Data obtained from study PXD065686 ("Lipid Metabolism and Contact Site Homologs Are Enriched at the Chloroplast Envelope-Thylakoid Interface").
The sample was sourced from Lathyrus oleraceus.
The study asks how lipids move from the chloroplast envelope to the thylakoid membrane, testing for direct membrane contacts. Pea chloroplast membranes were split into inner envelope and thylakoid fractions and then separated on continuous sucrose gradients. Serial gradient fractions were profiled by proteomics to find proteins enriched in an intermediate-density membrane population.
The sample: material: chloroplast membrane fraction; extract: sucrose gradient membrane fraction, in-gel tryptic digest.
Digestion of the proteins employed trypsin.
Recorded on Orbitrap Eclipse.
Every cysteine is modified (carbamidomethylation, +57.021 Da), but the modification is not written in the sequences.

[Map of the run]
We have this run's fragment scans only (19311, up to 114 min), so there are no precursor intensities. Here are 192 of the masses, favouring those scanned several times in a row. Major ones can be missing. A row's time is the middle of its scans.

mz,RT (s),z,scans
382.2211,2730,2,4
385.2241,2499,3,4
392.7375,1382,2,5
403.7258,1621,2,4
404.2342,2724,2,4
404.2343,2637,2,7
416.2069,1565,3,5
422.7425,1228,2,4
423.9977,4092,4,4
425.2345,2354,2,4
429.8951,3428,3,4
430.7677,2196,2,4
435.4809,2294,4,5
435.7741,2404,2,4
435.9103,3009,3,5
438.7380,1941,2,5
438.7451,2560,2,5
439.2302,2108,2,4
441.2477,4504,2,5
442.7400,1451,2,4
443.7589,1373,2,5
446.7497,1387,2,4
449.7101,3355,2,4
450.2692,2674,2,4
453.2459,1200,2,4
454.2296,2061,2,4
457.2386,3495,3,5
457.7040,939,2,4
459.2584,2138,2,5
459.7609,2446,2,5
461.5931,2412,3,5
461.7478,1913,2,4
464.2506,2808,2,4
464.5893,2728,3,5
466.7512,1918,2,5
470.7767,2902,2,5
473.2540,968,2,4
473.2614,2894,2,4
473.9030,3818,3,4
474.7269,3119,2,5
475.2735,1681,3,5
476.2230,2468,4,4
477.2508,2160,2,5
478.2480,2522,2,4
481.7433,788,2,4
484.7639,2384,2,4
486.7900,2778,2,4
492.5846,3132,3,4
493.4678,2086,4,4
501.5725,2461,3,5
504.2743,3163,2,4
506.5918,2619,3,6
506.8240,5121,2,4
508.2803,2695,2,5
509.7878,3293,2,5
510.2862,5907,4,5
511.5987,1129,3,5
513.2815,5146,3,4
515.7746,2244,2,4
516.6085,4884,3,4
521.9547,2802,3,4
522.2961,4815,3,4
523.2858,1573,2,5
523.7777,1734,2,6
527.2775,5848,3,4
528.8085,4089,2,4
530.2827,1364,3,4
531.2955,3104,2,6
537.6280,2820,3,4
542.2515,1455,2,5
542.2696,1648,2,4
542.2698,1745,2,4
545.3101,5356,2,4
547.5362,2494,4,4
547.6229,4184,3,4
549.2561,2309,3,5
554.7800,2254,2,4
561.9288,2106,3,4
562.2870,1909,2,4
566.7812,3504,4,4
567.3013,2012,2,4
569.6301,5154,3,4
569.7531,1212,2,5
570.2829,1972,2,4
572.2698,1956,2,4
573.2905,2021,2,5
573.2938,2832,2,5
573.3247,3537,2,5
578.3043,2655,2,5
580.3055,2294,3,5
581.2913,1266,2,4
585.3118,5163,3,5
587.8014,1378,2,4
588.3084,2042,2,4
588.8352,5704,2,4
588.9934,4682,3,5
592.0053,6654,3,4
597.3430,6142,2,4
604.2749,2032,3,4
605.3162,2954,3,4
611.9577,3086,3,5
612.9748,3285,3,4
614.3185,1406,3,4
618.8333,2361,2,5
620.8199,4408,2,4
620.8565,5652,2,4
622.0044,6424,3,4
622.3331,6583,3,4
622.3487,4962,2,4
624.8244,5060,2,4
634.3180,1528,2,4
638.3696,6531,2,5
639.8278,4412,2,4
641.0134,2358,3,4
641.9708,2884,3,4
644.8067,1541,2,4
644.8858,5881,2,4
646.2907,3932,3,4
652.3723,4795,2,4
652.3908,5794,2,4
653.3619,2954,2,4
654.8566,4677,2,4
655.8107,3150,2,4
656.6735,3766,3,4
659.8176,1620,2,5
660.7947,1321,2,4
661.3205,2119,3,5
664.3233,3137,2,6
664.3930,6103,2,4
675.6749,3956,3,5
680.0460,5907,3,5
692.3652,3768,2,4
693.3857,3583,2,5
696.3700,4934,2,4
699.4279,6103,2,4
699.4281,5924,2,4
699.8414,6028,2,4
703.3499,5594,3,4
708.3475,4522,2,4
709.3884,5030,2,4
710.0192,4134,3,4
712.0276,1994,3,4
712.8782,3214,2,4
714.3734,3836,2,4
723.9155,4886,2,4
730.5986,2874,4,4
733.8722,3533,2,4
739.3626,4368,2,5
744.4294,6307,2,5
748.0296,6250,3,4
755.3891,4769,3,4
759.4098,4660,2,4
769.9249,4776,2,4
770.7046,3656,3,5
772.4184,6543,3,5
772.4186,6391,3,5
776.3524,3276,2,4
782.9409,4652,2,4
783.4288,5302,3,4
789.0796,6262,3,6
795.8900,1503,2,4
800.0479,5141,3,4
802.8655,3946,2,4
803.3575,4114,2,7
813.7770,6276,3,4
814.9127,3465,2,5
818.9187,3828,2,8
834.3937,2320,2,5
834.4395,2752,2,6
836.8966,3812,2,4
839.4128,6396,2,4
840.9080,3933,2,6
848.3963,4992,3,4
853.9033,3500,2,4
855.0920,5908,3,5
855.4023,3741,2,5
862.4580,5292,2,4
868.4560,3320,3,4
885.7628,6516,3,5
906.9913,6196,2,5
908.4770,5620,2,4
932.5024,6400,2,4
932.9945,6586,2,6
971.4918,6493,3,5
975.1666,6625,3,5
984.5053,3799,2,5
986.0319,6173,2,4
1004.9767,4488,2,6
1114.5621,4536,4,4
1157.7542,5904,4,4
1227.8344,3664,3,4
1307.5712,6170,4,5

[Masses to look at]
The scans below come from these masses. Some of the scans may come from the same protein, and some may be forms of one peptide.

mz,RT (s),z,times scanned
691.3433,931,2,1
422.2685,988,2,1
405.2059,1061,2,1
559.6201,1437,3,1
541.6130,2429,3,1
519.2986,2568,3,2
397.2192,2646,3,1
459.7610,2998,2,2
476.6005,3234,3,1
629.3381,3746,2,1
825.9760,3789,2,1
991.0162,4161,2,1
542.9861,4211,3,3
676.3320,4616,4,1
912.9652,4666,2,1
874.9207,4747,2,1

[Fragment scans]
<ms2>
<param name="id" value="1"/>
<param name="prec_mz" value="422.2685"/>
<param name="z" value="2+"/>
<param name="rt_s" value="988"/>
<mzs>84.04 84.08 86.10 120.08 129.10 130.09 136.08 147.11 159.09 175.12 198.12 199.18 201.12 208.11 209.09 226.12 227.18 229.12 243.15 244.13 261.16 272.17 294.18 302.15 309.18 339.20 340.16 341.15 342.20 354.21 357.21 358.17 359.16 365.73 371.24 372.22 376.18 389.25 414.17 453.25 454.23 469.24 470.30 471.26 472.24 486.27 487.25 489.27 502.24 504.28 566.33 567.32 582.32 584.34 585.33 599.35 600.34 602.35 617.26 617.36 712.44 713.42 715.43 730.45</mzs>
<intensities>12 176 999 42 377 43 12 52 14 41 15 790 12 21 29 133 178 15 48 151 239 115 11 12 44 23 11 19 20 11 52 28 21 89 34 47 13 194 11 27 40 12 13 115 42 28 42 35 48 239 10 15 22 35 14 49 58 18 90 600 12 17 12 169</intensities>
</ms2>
Best match: LLLDKNK (confidence 99%)
Source protein: Acetyl-coenzyme A carboxylase carboxyl transferase subunit alpha, chloroplastic (ACCA, Q41008)
Interpreted peaks: imm(L/I) (86.10), a(2) (199.18), y(5) (617.36), y(1)-H2O (129.10), y(2) (261.16), y(4) (504.28), y(3) (389.25), b(2) (227.18), imm(K-NH3) (84.08), y(6) (730.45), y(2)-NH3 (244.13), internal-LDKN (471.26), y(6) 2+ (365.73), y(5)-NH3 (600.34), y(6)-NH3 2+ (357.21), y(1) (147.11), y(5)-H2O (599.35), y(2)-H2O (243.15), y(3)-NH3 (372.22), y(5) 2+ (309.18), y(1)-NH3 (130.09), y(4)-NH3 (487.25), y(3)-H2O (371.24), y(4)-H2O (486.27), internal-DKN (358.17), internal-LLD (342.20), y(6)-NH3 (713.42), internal-LD (229.12), internal-LLDK (470.30), internal-LD-CO (201.12), y(6)-H2O (712.44)

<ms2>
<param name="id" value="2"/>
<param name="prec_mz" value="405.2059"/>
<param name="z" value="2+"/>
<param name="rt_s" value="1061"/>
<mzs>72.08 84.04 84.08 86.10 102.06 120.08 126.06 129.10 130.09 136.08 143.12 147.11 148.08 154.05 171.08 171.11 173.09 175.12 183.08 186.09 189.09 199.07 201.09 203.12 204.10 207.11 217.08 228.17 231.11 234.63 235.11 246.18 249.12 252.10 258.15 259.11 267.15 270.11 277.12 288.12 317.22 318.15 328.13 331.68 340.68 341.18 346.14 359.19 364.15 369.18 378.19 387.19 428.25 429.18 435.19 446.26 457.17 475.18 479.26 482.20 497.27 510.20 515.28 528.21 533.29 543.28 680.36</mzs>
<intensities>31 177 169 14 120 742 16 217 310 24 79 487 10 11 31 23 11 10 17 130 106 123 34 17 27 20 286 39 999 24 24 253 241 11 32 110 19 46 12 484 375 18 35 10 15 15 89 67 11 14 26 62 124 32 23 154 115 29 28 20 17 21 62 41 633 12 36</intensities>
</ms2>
Best match: EFSEAVK (confidence 99%)
Source protein: Acetyl-coenzyme A carboxylase carboxyl transferase subunit alpha, chloroplastic (ACCA, Q41008)
Interpreted peaks: imm(F) (120.08), y(5) (533.29), y(1) (147.11), internal-SEA (288.12), y(3) (317.22), y(1)-NH3 (130.09), internal-SE (217.08), y(2) (246.18), a(2) (249.12), y(1)-H2O (129.10), imm(E-H2O) (84.04), imm(K-NH3) (84.08), y(4) (446.26), y(4)-H2O (428.25), internal-SE-H2O (199.07), a(1) (102.06), b(2)-H2O (259.11), internal-SE-CO (189.09), b(3)-H2O (346.14), internal-AV-CO (143.12), internal-SEAV (387.19), y(5)-H2O (515.28), internal-SEA-H2O (270.11), y(2)-H2O (228.17), y(6) (680.36), internal-EA (201.09), y(5)-H2O 2+ (258.15), imm(V) (72.08), b(4)-H2O (475.18), internal-FS (235.11), internal-AV (171.11), internal-FSEA (435.19), internal-FS-CO (207.11), y(5) 2+ (267.15), internal-EA-H2O (183.08), y(6) 2+ (340.68), b(2) (277.12), internal-EA-CO (173.09), b(3) (364.15), y(6)-H2O 2+ (331.68)

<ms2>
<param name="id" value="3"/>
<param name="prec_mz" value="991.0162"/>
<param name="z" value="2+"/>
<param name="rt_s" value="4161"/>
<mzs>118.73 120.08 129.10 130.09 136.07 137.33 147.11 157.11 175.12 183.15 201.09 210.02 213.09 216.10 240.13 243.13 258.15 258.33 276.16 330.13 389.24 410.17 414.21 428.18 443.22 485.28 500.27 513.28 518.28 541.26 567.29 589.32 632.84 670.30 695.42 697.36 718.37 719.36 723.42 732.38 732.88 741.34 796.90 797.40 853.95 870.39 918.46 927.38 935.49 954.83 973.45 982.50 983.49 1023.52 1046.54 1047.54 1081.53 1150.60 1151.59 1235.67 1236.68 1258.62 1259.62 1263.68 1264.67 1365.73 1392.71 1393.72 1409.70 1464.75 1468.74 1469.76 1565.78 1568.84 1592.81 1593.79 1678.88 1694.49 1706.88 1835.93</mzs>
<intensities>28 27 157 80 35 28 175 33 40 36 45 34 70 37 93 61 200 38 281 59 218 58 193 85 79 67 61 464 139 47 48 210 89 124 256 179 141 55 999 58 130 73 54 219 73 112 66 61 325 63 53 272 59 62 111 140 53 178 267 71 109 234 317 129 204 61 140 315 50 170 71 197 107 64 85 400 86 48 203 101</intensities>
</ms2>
Best match: RQEVPIPDSQIEAEIEK (confidence 99%)
Source protein: Acetyl-coenzyme A carboxylase carboxyl transferase subunit alpha, chloroplastic (ACCA, Q41008)
Interpreted peaks: b(6) (723.42), b(4) (513.28), b(8) (935.49), y(11) 13C (1259.62), y(2) (276.16), p-NH3 2+ (982.50), a(6) (695.42), y(11) (1258.62), y(3) (389.24), y(5) (589.32), y(2)-H2O (258.15), b(3) (414.21), b(10) (1150.60), y(1) (147.11), y(1)-H2O (129.10), y(6) (718.37), y(9) 13C (1047.54), b(12) (1392.71), y(4) (518.28), internal-PDSQIE (670.30), y(9) (1046.54), internal-PDSQ (428.18), y(1)-NH3 (130.09), internal-PD (213.09), a(4) (485.28), b(8)-NH3 (918.46), internal-IE (243.13), y(4)-H2O (500.27), internal-EAE (330.13), b(13) 2+ (732.38), b(14) 2+ (796.90), internal-PDSQI (541.26), internal-EA (201.09), internal-SQ (216.10)

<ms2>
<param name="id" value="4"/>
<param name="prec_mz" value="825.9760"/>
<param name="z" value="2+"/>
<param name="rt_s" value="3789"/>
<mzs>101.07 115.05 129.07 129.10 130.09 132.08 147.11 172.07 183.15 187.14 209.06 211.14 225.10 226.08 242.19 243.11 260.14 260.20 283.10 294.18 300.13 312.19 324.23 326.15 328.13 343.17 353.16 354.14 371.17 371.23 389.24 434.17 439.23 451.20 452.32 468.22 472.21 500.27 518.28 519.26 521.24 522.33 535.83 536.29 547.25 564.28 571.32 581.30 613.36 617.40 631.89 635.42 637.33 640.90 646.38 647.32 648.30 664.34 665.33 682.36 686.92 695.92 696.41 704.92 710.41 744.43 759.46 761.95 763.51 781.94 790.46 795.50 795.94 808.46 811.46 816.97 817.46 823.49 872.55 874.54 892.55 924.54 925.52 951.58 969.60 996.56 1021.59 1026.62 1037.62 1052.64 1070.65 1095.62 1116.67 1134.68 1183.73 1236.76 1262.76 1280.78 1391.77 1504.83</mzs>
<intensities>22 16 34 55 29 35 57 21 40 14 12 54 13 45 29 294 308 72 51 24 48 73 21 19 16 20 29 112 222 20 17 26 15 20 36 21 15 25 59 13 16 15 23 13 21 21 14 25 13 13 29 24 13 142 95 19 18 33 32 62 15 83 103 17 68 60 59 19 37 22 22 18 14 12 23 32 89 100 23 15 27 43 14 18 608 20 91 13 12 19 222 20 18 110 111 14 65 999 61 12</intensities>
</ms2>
Best match: AGNQPLTPLLKEEIK (confidence 99%)
Source protein: a variant or close relative of Acetyl-coenzyme A carboxylase carboxyl transferase subunit alpha, chloroplastic (ACCA, Q41008)
Interpreted peaks: y(11) (1280.78), y(8) (969.60), b(3) (243.11), b(4) (371.17), y(9) (1070.65), y(11) 2+ (640.90), b(4)-NH3 (354.14), y(10) (1183.73), y(12)-NH3 2+ (696.41), y(5) (646.38), p-NH3 2+ (817.46), y(12)-H2O 2+ (695.92), internal-PLT (312.19), y(2) (260.20), internal-PLLKEE (710.41), b(7) (682.36), y(4) (518.28), y(6) (759.46), y(1) (147.11), y(1)-H2O (129.10), internal-PL (211.14), internal-GNQ (300.13), b(3)-NH3 (226.08), internal-PL-CO (183.15), internal-PLLK (452.32), b(2) (129.07), b(7)-H2O (664.34), p-H2O 2+ (816.97), b(7)-NH3 (665.33), y(11)-H2O 2+ (631.89), b(4)-H2O (353.16), y(2)-H2O (242.19), y(1)-NH3 (130.09), b(6) (581.30), y(4)-H2O (500.27), internal-PLTPLL (635.42), internal-PLT-H2O (294.18), y(9) 2+ (535.83), y(7) (872.55), y(14)-NH3 2+ (781.94), y(14) 2+ (790.46), a(2) (101.07), internal-PLL (324.23), b(6)-NH3 (564.28), b(5) (468.22), internal-GN (172.07), y(3)-H2O (371.23), a(4) (343.17), b(5)-NH3 (451.20), y(9)-H2O (1052.64), y(13) 2+ (761.95), y(8)-H2O (951.58), y(3) (389.24), y(12) 2+ (704.92), internal-PLTPL (522.33), b(3)-H2O (225.10), b(14) (1504.83)

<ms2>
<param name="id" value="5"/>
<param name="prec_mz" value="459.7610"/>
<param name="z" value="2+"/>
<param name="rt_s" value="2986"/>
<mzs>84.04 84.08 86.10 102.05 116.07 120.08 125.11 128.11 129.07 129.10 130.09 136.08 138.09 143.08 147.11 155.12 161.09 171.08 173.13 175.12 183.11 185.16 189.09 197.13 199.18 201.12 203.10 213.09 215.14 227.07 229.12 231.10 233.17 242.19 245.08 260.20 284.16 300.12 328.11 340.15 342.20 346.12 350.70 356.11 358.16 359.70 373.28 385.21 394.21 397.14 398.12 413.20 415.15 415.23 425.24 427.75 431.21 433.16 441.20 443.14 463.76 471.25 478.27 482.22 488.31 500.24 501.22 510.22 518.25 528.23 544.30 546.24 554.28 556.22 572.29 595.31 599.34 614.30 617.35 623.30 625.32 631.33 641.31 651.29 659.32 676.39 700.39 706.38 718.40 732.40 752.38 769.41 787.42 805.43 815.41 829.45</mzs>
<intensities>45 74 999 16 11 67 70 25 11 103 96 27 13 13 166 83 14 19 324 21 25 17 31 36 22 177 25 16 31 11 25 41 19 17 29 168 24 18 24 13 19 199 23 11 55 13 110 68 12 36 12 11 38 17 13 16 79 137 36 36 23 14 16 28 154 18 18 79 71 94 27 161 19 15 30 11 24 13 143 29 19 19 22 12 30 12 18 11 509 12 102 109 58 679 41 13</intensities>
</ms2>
Best match: LSTEDLIK (confidence 99%)
Source protein: Acetyl-coenzyme A carboxylase carboxyl transferase subunit alpha, chloroplastic (ACCA, Q41008)
Interpreted peaks: imm(L/I) (86.10), y(7) (805.43), y(6) (718.40), a(2) (173.13), internal-TED (346.12), b(2) (201.12), y(2) (260.20), y(1) (147.11), b(5) (546.24), y(4) (488.31), y(5) (617.35), internal-STED (433.16), y(3) (373.28), y(1)-H2O (129.10), y(1)-NH3 (130.09), b(5)-H2O (528.23), b(4) (431.21), imm(K-NH3) (84.08), a(5) (518.25), y(7)-H2O (787.42), internal-EDL (358.16), imm(E-H2O) (84.04), internal-TE (231.10), internal-ST (189.09), b(6) (659.32), internal-ED (245.08), internal-TE-CO (203.10), b(2)-H2O (183.11), internal-DL (229.12), y(5)-H2O (599.34), b(3)-H2O (284.16), internal-TED-H2O (328.11), y(6)-H2O 2+ (350.70), b(6)-H2O (641.31), internal-DLI (342.20), internal-ST-H2O (171.08), a(6) (631.33), y(6)-H2O (700.39), y(2)-H2O (242.19), imm(E) (102.05), internal-TE-H2O (213.09), internal-EDLI (471.25), internal-ST-CO (161.09), y(6) 2+ (359.70), internal-EDL-H2O (340.15), y(7)-H2O 2+ (394.21), internal-ED-H2O (227.07), b(4)-H2O (413.20)

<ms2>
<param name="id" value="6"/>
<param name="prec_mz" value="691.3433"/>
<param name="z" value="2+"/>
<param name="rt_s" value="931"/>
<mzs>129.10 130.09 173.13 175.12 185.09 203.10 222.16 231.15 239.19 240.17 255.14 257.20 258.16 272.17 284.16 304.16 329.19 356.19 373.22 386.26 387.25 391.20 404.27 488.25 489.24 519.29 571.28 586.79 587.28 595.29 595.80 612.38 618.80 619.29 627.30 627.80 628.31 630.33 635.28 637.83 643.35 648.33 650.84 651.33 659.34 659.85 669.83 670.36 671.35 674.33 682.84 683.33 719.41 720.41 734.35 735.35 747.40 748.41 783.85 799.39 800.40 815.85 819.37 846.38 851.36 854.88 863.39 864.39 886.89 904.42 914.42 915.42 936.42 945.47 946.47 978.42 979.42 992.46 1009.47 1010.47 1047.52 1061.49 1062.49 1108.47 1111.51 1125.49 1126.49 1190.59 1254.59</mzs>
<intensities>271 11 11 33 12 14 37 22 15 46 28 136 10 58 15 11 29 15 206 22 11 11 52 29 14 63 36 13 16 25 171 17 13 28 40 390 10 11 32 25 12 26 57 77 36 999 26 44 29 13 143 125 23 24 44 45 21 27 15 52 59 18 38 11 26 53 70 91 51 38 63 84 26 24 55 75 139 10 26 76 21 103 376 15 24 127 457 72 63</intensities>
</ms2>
Best match: KKFDEVM[Oxidation]DTPR (confidence 99%)
Source protein: Acetyl-coenzyme A carboxylase carboxyl transferase subunit alpha, chloroplastic (ACCA, Q41008)
Interpreted peaks: y(3) (373.22), b(2) (257.20), y(9) (1125.49), y(9)-CH4SO (1061.49), y(8) (978.42), y(7) (863.39), b(4) (519.29), y(8)-CH4SO (914.42), y(2) (272.17), b(3) (404.27), y(7)-CH4SO (799.39), b(2)-NH3 (240.17), y(6) (734.35), y(6)-CH4SO (670.36), y(10) 2+ (627.30), p-CH4SO 2+ (659.34), y(5)-CH4SO (571.28), y(1) (175.12), y(5) (635.28), y(4) (488.25), y(2)-NH3 (255.14), b(8) (1009.47), b(5) (648.33), y(10)-CH4SO 2+ (595.29), b(8)-CH4SO (945.47), a(6) (719.41), b(3)-H2O (386.26), b(6) (747.40), y(3)-NH3 (356.19), b(2)-H2O (239.19), b(5)-H2O (630.33), internal-KFD (391.20)

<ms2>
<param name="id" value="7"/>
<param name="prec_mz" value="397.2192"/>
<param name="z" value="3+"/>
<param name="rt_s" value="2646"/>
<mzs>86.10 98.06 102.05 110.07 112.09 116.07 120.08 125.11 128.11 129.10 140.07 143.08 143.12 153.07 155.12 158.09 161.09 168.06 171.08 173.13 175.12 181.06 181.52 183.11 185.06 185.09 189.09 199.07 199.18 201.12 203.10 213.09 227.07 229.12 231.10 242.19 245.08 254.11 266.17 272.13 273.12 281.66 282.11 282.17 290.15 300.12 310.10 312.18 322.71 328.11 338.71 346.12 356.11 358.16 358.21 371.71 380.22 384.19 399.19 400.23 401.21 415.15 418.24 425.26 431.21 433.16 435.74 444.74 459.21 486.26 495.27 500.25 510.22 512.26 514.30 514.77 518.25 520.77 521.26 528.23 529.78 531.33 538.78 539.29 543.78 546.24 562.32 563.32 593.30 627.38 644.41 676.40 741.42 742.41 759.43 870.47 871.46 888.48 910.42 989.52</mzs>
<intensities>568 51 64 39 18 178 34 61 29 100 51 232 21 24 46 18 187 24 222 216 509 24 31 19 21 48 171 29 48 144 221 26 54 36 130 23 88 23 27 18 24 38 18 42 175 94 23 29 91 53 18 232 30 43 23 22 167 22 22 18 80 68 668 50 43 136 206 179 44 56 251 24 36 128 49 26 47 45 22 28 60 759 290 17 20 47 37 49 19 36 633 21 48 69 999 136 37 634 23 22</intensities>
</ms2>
Against scan 5, this peptide measures about 271.13 Da heavier. Shared peaks include scan 5's b(2), b(4) and b(5). Shifted by that mass: scan 5's y(1) to 418.24 (y(3) here), y(2) to 531.33 (y(4) here), y(3) to 644.41 (y(5) here), y(4) to 759.43 (y(6) here), y(5) to 888.48 (y(7) here).
Best match: LSTEDLIKDR (confidence 99%)
Source protein: Acetyl-coenzyme A carboxylase carboxyl transferase subunit alpha, chloroplastic (ACCA, Q41008)
Interpreted peaks: y(6) (759.43), y(4) (531.33), y(3) (418.24), y(7) (888.48), y(5) (644.41), imm(L/I) (86.10), y(1) (175.12), y(9) 2+ (538.78), y(8) 2+ (495.27), internal-TED (346.12), internal-ST-H2O (171.08), internal-TE-CO (203.10), a(2) (173.13), y(7)-H2O 2+ (435.74), internal-ST-CO (161.09), y(7) 2+ (444.74), y(2) (290.15), internal-ST (189.09), y(6) 2+ (380.22), b(2) (201.12), y(7)-H2O (870.47), internal-STED (433.16), internal-TE (231.10), y(5) 2+ (322.71), internal-ED (245.08), y(3)-NH3 (401.21), y(6)-NH3 (742.41), imm(E) (102.05), y(9)-H2O 2+ (529.78), y(8)-H2O 2+ (486.26), internal-ED-H2O (227.07), internal-TED-H2O (328.11), y(4)-NH3 (514.30), y(6)-H2O (741.42), a(5) (518.25), b(5) (546.24), internal-TEDL (459.21), internal-EDL (358.16), b(4) (431.21), y(7)-NH3 (871.46), y(5)-NH3 (627.38), internal-DL (229.12), b(5)-H2O (528.23), y(4) 2+ (266.17), internal-TE-H2O (213.09), y(2)-NH3 (273.12), internal-IK (242.19), y(8) (989.52), y(6)-NH3 2+ (371.71), b(2)-H2O (183.11), y(3)-H2O (400.23), imm(R-NH3) (112.09), y(1)-NH3 (158.09)

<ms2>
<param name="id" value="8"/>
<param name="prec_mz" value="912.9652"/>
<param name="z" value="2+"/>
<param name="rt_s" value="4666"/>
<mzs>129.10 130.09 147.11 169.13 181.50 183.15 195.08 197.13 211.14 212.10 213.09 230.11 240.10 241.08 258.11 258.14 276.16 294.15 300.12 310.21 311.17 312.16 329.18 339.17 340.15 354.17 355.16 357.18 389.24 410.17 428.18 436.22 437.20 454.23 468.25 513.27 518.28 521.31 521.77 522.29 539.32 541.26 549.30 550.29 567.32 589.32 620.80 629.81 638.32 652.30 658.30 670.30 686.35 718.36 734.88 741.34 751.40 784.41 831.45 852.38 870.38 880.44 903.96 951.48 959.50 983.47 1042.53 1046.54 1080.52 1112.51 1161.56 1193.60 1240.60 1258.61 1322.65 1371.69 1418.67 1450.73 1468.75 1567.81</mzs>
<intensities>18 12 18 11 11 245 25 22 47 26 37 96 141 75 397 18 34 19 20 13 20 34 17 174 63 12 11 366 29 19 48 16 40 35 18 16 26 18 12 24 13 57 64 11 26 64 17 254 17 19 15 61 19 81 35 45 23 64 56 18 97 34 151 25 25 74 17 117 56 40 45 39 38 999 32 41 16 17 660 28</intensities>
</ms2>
Relative to scan 3, this peptide measures about 156.10 Da lighter. The peaks in common include that scan's y(1), y(2), y(3), y(4), y(5), y(6), y(9) and y(11). Moved by the same mass: that scan's b(3) to 258.11 (b(2) here), b(4) to 357.18 (b(3) here), b(6) to 567.32 (b(5) here).
Best match: QEVPIPDSQIEAEIEK (confidence 99%)
Source protein: Acetyl-coenzyme A carboxylase carboxyl transferase subunit alpha, chloroplastic (ACCA, Q41008)
Interpreted peaks: y(11) (1258.61), y(13) (1468.75), b(2) (258.11), b(3) (357.18), y(11) 2+ (629.81), internal-PI-CO (183.15), b(3)-H2O (339.17), p-H2O 2+ (903.96), b(2)-H2O (240.10), y(9) (1046.54), a(2) (230.11), y(6) (718.36), b(2)-NH3 (241.08), y(14) 2+ (784.41), b(5)-H2O (549.30), y(5) (589.32), b(3)-NH3 (340.15), internal-PDSQIE (670.30), internal-PDSQI (541.26), y(7) (831.45), internal-PDSQ (428.18), internal-PI (211.14), y(10) (1161.56), y(12) (1371.69), b(4)-NH3 (437.20), y(11)-H2O (1240.60), internal-PD (213.09), b(4) (454.23), y(13) 2+ (734.88), y(2) (276.16), y(3) (389.24), y(14) (1567.81), y(4) (518.28), b(5) (567.32), y(8) (959.50), internal-VP (197.13), internal-PDS (300.12), y(12) 2+ (686.35), y(1) (147.11), y(1)-H2O (129.10), internal-PIPDSQ (638.32), y(11)-H2O 2+ (620.80), a(3) (329.18), y(13)-H2O (1450.73), b(4)-H2O (436.22), b(13)-H2O (1418.67), a(5) (539.32), internal-VPI (310.21), y(1)-NH3 (130.09), b(5)-NH3 (550.29), internal-VP-CO (169.13)

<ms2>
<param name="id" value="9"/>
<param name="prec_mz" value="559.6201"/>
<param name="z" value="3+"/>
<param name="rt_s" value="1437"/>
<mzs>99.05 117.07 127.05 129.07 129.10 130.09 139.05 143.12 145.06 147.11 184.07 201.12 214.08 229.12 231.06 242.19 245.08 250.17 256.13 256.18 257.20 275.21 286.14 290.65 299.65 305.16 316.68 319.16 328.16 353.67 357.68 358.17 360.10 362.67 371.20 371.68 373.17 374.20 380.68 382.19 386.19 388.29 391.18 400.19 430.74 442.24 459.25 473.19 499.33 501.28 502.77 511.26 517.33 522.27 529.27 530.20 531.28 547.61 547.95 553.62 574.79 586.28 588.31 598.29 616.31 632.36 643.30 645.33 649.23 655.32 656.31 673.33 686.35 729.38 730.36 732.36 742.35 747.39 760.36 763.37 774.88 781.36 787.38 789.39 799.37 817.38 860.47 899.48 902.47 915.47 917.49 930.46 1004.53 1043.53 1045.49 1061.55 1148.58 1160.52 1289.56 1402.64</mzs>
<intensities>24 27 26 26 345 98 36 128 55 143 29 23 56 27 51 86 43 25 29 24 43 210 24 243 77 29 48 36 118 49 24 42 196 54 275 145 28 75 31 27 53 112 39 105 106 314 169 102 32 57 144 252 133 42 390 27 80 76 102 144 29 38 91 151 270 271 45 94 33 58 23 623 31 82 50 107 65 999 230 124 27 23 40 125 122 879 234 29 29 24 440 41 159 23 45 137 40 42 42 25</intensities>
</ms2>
Best match: RVDASSGSGLDDELKK (confidence 99%)
Source protein: Acetyl-coenzyme A carboxylase carboxyl transferase subunit alpha, chloroplastic (ACCA, Q41008)
Interpreted peaks: y(6) (747.39), b(9) (817.38), b(7) (673.33), y(8) (917.49), b(5) (529.27), y(1)-H2O (129.10), b(4) (442.24), b(3) (371.20), y(5) (632.36), b(6) (616.31), b(5)-H2O (511.26), y(7) (860.47), b(8) (760.36), y(2) (275.21), internal-DDE (360.10), y(8) 2+ (459.25), y(9) (1004.53), b(6)-H2O (598.29), b(8)-H2O 2+ (371.68), y(9) 2+ (502.77), p-H2O 3+ (553.62), y(1) (147.11), y(10) (1061.55), y(4) (517.33), a(9) (789.39), b(9)-H2O (799.37), b(7)-H2O 2+ (328.16), y(3) (388.29), a(8) (732.36), y(7) 2+ (430.74), b(9)-H2O 2+ (400.19), internal-LDDE (473.19), y(1)-NH3 (130.09), a(7) (645.33), a(6) (588.31), internal-LK (242.19), y(6)-H2O (729.38), y(10) 2+ (531.28), b(6)-H2O 2+ (299.65), y(6) 2+ (374.20), b(8)-H2O (742.35), b(7)-H2O (655.32), a(5) (501.28), internal-SG (145.06), internal-DD (231.06), y(6)-NH3 (730.36), y(5) 2+ (316.68), b(11) (1045.49), internal-DE (245.08), y(2)-H2O (257.20), b(12) (1160.52), b(13) (1289.56), y(10)-H2O 2+ (522.27), b(10) (930.46), y(11) (1148.58), y(4)-H2O (499.33), b(8) 2+ (380.68), b(5)-H2O 2+ (256.13), a(10) (902.47), y(8)-H2O (899.48), y(11) 2+ (574.79), internal-VDAS (373.17), internal-LD (229.12), internal-SG-CO (117.07), internal-SG-H2O (127.05), b(14) (1402.64), y(4)-H2O 2+ (250.17), internal-VDA (286.14), b(2) (256.18), y(10)-H2O (1043.53), internal-LD-CO (201.12), b(7)-NH3 (656.31)

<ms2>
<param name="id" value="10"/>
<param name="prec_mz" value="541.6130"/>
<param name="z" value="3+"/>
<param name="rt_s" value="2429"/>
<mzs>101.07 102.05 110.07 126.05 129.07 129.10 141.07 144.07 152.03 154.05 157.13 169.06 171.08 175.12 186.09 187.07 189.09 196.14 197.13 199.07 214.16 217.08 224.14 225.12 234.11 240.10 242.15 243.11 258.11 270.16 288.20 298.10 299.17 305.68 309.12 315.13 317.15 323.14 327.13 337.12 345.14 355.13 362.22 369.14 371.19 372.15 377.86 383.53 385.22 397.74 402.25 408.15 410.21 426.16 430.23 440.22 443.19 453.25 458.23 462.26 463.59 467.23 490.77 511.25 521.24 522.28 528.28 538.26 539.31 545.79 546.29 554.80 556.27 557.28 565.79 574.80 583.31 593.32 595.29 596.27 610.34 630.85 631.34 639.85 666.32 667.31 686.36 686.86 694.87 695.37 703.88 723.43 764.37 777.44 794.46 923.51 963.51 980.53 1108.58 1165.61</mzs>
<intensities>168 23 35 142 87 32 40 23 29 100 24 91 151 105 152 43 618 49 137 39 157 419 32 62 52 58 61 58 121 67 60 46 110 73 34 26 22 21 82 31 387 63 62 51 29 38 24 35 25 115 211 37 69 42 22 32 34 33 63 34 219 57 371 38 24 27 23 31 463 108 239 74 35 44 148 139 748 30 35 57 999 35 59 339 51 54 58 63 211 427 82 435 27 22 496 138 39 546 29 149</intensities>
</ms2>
Best match: SEQLGQGEAIAHNLR (confidence 99%)
Source protein: Acetyl-coenzyme A carboxylase carboxyl transferase subunit alpha, chloroplastic (ACCA, Q41008)
Interpreted peaks: y(5) (610.34), y(11) 2+ (583.31), a(2) (189.09), y(9) (980.53), y(7) (794.46), y(4) (539.31), y(6) (723.43), y(13)-NH3 2+ (695.37), b(2) (217.08), b(3) (345.14), y(9) 2+ (490.77), y(12) 2+ (639.85), y(10)-NH3 2+ (546.29), y(13)-H2O 2+ (694.87), y(3) (402.25), imm(Q) (101.07), internal-QL-CO (214.16), internal-GQ (186.09), y(11) (1165.61), y(11)-NH3 2+ (574.80), y(8) (923.51), internal-EQ (258.11), y(7) 2+ (397.74), internal-QLG (299.17), y(10)-H2O 2+ (545.79), y(1) (175.12), internal-GE-H2O (169.06), y(13) 2+ (703.88), b(3)-H2O (327.13), y(10) 2+ (554.80), y(5) 2+ (305.68), y(4) 2+ (270.16), b(4) (458.23), y(6) 2+ (362.22), internal-QL (242.15), y(2) (288.20), y(12)-NH3 2+ (631.34), internal-EQ-H2O (240.10), internal-GQG (243.11), internal-GE (187.07), b(2)-H2O (199.07), y(9)-NH3 (963.51), internal-GQGE (372.15), y(12)-H2O 2+ (630.85), imm(H) (110.07), y(8) 2+ (462.26), y(8)-H2O 2+ (453.25), b(4)-H2O (440.22), y(5)-NH3 (593.32), y(10) (1108.58), internal-EQL (371.19), y(4)-NH3 (522.28), internal-QGE (315.13), y(3)-NH3 (385.22), imm(E) (102.05), a(4) (430.23), y(7)-NH3 (777.44), a(3) (317.15)

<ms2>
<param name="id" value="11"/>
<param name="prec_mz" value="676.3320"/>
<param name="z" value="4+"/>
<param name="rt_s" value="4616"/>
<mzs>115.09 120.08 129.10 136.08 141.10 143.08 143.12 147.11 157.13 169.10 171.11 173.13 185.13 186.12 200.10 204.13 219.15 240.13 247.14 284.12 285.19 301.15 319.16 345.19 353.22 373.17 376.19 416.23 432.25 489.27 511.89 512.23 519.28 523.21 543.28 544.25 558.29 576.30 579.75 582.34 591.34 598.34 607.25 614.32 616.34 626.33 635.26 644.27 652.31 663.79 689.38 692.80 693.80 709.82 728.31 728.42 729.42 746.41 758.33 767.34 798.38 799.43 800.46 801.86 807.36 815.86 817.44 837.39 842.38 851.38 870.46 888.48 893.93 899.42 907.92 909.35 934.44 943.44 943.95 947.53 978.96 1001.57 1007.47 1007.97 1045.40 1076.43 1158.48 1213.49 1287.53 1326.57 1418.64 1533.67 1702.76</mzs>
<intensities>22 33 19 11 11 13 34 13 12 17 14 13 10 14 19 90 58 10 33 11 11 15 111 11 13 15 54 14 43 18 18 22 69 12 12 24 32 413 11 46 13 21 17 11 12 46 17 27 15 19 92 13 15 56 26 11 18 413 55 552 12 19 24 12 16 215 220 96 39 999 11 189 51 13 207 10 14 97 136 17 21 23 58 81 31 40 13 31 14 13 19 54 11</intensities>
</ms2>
Best match: FVELHGDREGYDDPAIAAGLGSIDGK (confidence 99%)
Source protein: Acetyl-coenzyme A carboxylase carboxyl transferase subunit alpha, chloroplastic (ACCA, Q41008)
Interpreted peaks: b(15) 2+ (851.38), b(13) 2+ (767.34), y(6) (576.30), y(8) (746.41), y(9) (817.44), b(14) 2+ (815.86), b(16) 2+ (907.92), y(10) (888.48), b(17) 2+ 13C (943.95), y(3) (319.16), b(17) 2+ (943.44), y(7) (689.38), y(2) (204.13), b(19) 2+ 13C (1007.97), y(5) (519.28), a(2) (219.15), b(19) 2+ (1007.47), b(12) 2+ (709.82), b(13)-H2O 2+ (758.33), b(3) (376.19), b(13) (1533.67), b(5) (626.33), y(4) (432.25), b(15)-H2O 2+ (842.38), internal-GL-CO (143.12), imm(F) (120.08), b(2) (247.14), y(6)-H2O (558.29), b(14) 3+ (544.25), y(11) (1001.57), internal-AA-CO (115.09), b(13) 3+ 13C (512.23), b(18) 2+ (978.96), a(5) (598.34), internal-AAG (200.10), b(12) (1418.64), y(1)-H2O (129.10), b(4) (489.27), b(13) 3+ (511.89), internal-PA (169.10), y(3)-H2O (301.15), b(11) 2+ (652.31), internal-GSID (373.17), y(2)-H2O (186.12), internal-GL (171.11), b(17)-H2O 2+ (934.44), internal-AA (143.08), internal-PAIA (353.22), y(1) (147.11), b(7) (798.38), internal-AI-CO (157.13), y(7) 2+ (345.19), internal-PA-CO (141.10), imm(Y) (136.08), internal-DPA (284.12), internal-AI (185.13)
Another precursor seems to contribute: GYNAFALSIPSGR, 2+, precursor 676.85. Ions: y(4) (416.23), y(6) (616.34), y(8) (800.46), y(9) (947.53)

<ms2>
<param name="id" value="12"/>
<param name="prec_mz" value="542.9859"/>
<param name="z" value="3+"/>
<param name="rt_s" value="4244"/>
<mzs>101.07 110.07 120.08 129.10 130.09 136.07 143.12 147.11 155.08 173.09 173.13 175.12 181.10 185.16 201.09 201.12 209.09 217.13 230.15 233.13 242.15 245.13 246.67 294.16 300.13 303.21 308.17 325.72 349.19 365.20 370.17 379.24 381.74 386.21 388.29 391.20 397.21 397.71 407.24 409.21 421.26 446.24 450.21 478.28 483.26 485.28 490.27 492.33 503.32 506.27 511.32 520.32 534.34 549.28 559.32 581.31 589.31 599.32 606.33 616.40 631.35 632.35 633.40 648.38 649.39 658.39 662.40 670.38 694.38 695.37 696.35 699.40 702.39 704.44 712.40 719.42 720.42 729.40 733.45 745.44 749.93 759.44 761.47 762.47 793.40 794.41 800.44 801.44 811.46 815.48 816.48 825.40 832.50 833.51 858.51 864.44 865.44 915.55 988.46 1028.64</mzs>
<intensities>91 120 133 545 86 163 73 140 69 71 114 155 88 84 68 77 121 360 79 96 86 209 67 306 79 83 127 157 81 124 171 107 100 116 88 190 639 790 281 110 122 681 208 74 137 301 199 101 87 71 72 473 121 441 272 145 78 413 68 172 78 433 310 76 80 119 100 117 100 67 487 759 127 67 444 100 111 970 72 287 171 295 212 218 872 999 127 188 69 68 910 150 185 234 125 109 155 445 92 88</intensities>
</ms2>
Best match: KTPGSQIVAELDKLK (confidence 99%)
Source protein: Acetyl-coenzyme A carboxylase carboxyl transferase subunit alpha, chloroplastic (ACCA, Q41008)
Interpreted peaks: y(7) (816.48), y(13) 2+ (699.40), y(1)-H2O (129.10), y(8) (915.55), b(7) (712.40), b(6) (599.32), y(6) (745.44), y(5) (616.40), internal-PGSQ (370.17), y(14) 2+ (749.93), b(6)-H2O (581.31), y(1) (147.11), internal-PGSQI (483.26), b(7)-H2O (694.38), imm(Q) (101.07), y(9) (1028.64), y(3) (388.29), y(4) (503.32), y(1)-NH3 (130.09), b(2) (230.15), b(10) 2+ (506.27), b(8) (811.46), b(7)-NH3 (695.37)
Another precursor seems to contribute: VGHILLQAPFVM[Oxidation]QR, 3+, precursor 542.30. Ions: y(1) (175.12), b(3) (294.16), b(4) (407.24), y(3) (450.21), b(5) (520.32), y(4) (549.28), y(5) (696.35), b(7) (761.47), y(6) (793.40), b(8) (832.50), y(7) (864.44)

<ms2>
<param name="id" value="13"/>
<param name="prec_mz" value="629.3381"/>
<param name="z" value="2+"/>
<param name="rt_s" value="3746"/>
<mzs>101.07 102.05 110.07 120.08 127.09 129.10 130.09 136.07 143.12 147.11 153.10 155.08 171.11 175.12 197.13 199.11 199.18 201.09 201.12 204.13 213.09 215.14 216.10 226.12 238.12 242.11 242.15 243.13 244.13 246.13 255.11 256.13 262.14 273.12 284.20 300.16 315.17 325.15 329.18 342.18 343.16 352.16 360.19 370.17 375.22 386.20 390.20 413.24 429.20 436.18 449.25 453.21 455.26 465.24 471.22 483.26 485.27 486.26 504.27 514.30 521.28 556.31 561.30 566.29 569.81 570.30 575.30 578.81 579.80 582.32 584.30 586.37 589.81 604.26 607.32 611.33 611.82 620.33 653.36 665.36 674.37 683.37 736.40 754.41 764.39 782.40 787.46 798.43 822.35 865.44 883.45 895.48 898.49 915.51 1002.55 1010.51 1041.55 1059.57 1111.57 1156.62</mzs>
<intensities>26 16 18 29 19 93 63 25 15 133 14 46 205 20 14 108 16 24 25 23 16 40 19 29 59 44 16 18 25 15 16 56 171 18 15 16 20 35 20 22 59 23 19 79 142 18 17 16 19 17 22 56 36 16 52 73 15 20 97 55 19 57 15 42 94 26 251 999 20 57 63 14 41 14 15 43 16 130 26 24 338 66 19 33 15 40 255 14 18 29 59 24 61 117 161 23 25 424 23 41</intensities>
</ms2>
Best match: TPGSQIVAELDK (confidence 99%)
Source protein: Acetyl-coenzyme A carboxylase carboxyl transferase subunit alpha, chloroplastic (ACCA, Q41008)
Interpreted peaks: y(11) 2+ (578.81), y(10) (1059.57), y(6) (674.37), y(7) (787.46), y(5) (575.30), a(2) (171.11), y(2) (262.14), y(9) (1002.55), y(3) (375.22), y(1) (147.11), p-H2O 2+ (620.33), y(8) (915.51), b(2) (199.11), y(4) (504.27), y(11)-H2O 2+ (569.81), y(1)-H2O (129.10), internal-PGSQ (370.17), internal-PGSQI (483.26), b(7) (683.37), y(1)-NH3 (130.09), b(6) (584.30), y(8)-NH3 (898.49), b(9) (883.45), b(4) (343.16), b(3)-H2O (238.12), internal-PGSQIV (582.32), a(6) (556.31), b(3) (256.13), b(5)-H2O (453.21), b(5) (471.22), internal-PG (155.08), internal-PGS (242.11), b(6)-H2O (566.29), y(11) (1156.62), internal-EL-CO (215.14), b(4)-H2O (325.15), b(8) (754.41), b(9)-H2O (865.44), imm(Q) (101.07), y(11)-NH3 2+ (570.30), y(10)-H2O (1041.55), y(2)-H2O (244.13), internal-AE (201.09), b(7)-H2O (665.36), b(11) (1111.57), y(8)-H2O 2+ (449.25), internal-SQI (329.18), a(4) (315.17), y(4)-H2O (486.26), internal-PG-CO (127.09), internal-SQ (216.10), internal-AELD (429.20), b(8)-H2O (736.40), internal-GSQI (386.20), internal-GSQ (273.12), internal-EL (243.13), internal-GSQ-H2O (255.11), internal-VAE (300.16), internal-QI (242.15), internal-IVAE (413.24), imm(E) (102.05), internal-IVA (284.20)

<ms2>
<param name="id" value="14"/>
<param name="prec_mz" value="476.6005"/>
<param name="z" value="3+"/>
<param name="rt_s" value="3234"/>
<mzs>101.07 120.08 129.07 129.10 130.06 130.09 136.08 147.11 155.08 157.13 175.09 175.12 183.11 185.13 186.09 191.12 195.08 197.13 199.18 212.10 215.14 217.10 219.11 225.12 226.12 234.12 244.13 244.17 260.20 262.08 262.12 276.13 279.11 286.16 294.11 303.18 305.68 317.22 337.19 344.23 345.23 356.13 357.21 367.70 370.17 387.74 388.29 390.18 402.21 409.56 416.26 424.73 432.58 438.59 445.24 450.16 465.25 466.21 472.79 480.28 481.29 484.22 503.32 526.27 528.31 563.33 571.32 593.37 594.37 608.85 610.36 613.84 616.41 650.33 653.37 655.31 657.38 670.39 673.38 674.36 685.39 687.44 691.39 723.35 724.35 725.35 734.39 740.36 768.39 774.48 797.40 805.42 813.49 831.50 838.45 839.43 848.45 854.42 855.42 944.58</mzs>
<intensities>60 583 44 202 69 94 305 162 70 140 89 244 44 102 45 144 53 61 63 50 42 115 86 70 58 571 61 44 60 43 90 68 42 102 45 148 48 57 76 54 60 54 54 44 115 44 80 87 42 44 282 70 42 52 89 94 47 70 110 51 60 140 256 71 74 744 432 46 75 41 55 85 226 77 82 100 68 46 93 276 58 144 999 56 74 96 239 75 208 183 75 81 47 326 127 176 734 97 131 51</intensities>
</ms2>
Best match: NPGSQIGSAIDKLK (confidence 99%)
Source protein: Acetyl-coenzyme A carboxylase carboxyl transferase subunit alpha, chloroplastic (ACCA, Q41008)
Interpreted peaks: y(8) (831.50), y(4) (503.32), y(5) (616.41), y(1)-H2O (129.10), y(7) (774.48), y(1) (147.11), y(6) (687.44), b(5) (484.22), internal-PGSQ (370.17), y(9) 2+ (472.79), y(1)-NH3 (130.09), y(3) (388.29), y(10)-NH3 2+ (528.31), b(5)-H2O (466.21), y(13) 2+ (657.38), y(2) (260.20), imm(Q) (101.07), internal-IDK (357.21), y(6) 2+ (344.23), b(2)-NH3 (195.08), y(13) 3+ (438.59), y(9) (944.58), b(2) (212.10), y(8)-H2O (813.49), y(7) 2+ (387.74), y(12) 2+ (608.85)

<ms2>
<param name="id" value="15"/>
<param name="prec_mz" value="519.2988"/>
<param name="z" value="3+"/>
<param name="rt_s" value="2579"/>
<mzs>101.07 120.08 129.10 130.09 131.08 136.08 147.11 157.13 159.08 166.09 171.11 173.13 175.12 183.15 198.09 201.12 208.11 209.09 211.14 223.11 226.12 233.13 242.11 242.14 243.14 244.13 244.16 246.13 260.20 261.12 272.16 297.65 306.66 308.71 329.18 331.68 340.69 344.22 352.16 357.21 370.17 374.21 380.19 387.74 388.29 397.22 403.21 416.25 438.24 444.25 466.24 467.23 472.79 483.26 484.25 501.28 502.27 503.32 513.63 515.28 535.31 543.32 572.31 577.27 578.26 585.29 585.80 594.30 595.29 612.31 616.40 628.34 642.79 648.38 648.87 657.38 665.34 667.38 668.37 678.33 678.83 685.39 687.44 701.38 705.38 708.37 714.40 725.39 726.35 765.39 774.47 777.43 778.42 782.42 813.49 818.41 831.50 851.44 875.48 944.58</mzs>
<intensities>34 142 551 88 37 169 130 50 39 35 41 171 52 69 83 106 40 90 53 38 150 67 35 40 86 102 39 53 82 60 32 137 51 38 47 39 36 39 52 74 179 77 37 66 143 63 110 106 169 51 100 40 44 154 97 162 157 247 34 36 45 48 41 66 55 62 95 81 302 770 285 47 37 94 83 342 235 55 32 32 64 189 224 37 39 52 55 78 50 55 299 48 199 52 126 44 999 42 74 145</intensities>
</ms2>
Against scan 14, this peptide measures about 128.09 Da heavier. Shared peaks include that scan's y(6), y(6) 2+, y(7), y(7) 2+, y(8), y(9), y(9) 2+ and y(13) 2+. Shifted by that mass: scan 14's b(5) to 612.31 (b(6) here).
Best match: KNPGSQIGSAIDKLK (confidence 99%)
Source protein: Acetyl-coenzyme A carboxylase carboxyl transferase subunit alpha, chloroplastic (ACCA, Q41008)
Interpreted peaks: y(8) (831.50), b(6) (612.31), y(1)-H2O (129.10), y(13) 2+ (657.38), b(6)-NH3 (595.29), y(7) (774.47), y(5) (616.40), y(4) (503.32), y(6) (687.44), internal-PGSQ (370.17), b(2)-NH3 (226.12), y(9) (944.58), y(3) (388.29), b(6)-H2O 2+ (297.65), y(1) (147.11), y(8)-H2O (813.49), y(8) 2+ (416.25), internal-DK (244.13), b(5)-H2O (466.24), b(5) (484.25), y(1)-NH3 (130.09), b(2) (243.14), y(13)-NH3 2+ (648.87), y(2) (260.20), b(6)-H2O (594.30), b(7) (725.39), internal-IDK (357.21), y(7) 2+ (387.74), b(4) (397.22), b(8)-NH3 (765.39), y(14) 2+ (714.40), b(7)-NH3 (708.37), b(8) (782.42), b(6) 2+ (306.66), internal-SQI (329.18), y(9) 2+ (472.79), b(9)-H2O (851.44), internal-IG (171.11), b(5)-NH3 (467.23), internal-SA (159.08), y(6) 2+ (344.22), y(5) 2+ (308.71), internal-SA-CO (131.08), b(4)-NH3 (380.19), internal-PGS (242.11), p-NH3 3+ (513.63), imm(Q) (101.07)

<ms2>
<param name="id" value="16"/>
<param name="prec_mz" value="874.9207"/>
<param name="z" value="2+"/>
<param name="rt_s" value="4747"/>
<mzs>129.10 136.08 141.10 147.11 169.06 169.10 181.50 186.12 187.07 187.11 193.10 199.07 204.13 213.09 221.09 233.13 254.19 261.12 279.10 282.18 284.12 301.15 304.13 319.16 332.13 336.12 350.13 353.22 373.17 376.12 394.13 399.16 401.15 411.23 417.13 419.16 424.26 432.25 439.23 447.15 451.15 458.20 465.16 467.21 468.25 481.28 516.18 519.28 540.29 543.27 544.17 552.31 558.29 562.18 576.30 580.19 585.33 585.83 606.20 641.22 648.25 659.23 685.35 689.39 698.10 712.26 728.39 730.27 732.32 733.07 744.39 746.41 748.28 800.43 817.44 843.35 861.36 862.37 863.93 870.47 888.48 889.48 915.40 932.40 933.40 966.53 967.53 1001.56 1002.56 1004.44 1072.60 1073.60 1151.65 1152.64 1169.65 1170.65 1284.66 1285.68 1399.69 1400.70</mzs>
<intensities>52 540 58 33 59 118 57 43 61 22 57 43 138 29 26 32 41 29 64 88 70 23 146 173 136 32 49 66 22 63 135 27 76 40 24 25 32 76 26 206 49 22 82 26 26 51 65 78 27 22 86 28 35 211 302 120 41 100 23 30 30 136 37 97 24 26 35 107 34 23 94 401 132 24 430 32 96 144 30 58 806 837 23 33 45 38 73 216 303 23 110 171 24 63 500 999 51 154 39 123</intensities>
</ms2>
Against scan 11, this peptide measures about 953.47 Da lighter. Shared peaks include that scan's y(4), y(5), y(6), y(7), y(8), y(9), y(10) and y(11). Moved by the same mass: scan 11's b(12) to 465.16 (b(4) here), b(13) to 580.19 (b(5) here).
Best match: EGYDDPAIAAGLGSIDGK (confidence 99%)
Source protein: Acetyl-coenzyme A carboxylase carboxyl transferase subunit alpha, chloroplastic (ACCA, Q41008)
Interpreted peaks: y(10) 13C (889.48), y(10) (888.48), imm(Y) (136.08), y(13) (1169.65), y(9) (817.44), y(8) (746.41), y(6) (576.30), y(11) (1001.56), b(5)-H2O (562.18), b(4)-H2O (447.15), y(3) (319.16), y(2) (204.13), b(3)-H2O (332.13), b(6)-H2O (659.23), internal-YDD (394.13), b(7) (748.28), b(5) (580.19), internal-PA (169.10), y(12) (1072.60), b(7)-H2O (730.27), y(7) (689.39), b(8) (861.36), internal-PAI (282.18), b(4) (465.16), y(5) (519.28), y(4) (432.25), internal-DPA (284.12), internal-PAIA (353.22), internal-YD (279.10), b(2) (187.07), b(2)-H2O (169.06), y(10)-H2O (870.47), internal-PA-CO (141.10), internal-GY-CO (193.10), y(1)-H2O (129.10), internal-PAIAAG (481.28), b(3) (350.13), internal-GYDD (451.15), y(2)-H2O (186.12), y(13) 2+ (585.33), y(6)-H2O (558.29), y(1) (147.11), b(9) (932.40), b(8)-H2O (843.35), internal-GYD (336.12), internal-DP (213.09), internal-GY (221.09), y(13)-H2O (1151.65), y(3)-H2O (301.15), internal-GSID (373.17), y(2)-NH3 (187.11)

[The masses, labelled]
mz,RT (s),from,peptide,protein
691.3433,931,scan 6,KKFDEVM[Oxidation]DTPR,ACCA
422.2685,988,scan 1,LLLDKNK,ACCA
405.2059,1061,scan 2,EFSEAVK,ACCA
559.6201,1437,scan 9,RVDASSGSGLDDELKK,ACCA
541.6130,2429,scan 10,SEQLGQGEAIAHNLR,ACCA
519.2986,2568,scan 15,KNPGSQIGSAIDKLK,ACCA
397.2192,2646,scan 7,LSTEDLIKDR,ACCA
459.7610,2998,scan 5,LSTEDLIK,ACCA
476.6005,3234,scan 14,NPGSQIGSAIDKLK,ACCA
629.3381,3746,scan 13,TPGSQIVAELDK,ACCA
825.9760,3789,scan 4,AGNQPLTPLLKEEIK,a variant or close relative of ACCA
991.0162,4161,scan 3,RQEVPIPDSQIEAEIEK,ACCA
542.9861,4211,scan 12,KTPGSQIVAELDKLK,ACCA
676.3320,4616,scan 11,FVELHGDREGYDDPAIAAGLGSIDGK,ACCA
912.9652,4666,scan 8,QEVPIPDSQIEAEIEK,ACCA
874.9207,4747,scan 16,EGYDDPAIAAGLGSIDGK,ACCA

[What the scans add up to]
- Scans 1, 2, 3, 4, 5, 6, 7, 8, 9, 10, 11, 12, 13, 14, 15 and 16: 16 peptides of Acetyl-coenzyme A carboxylase carboxyl transferase subunit alpha, chloroplastic (ACCA, Q41008) or of its close relatives.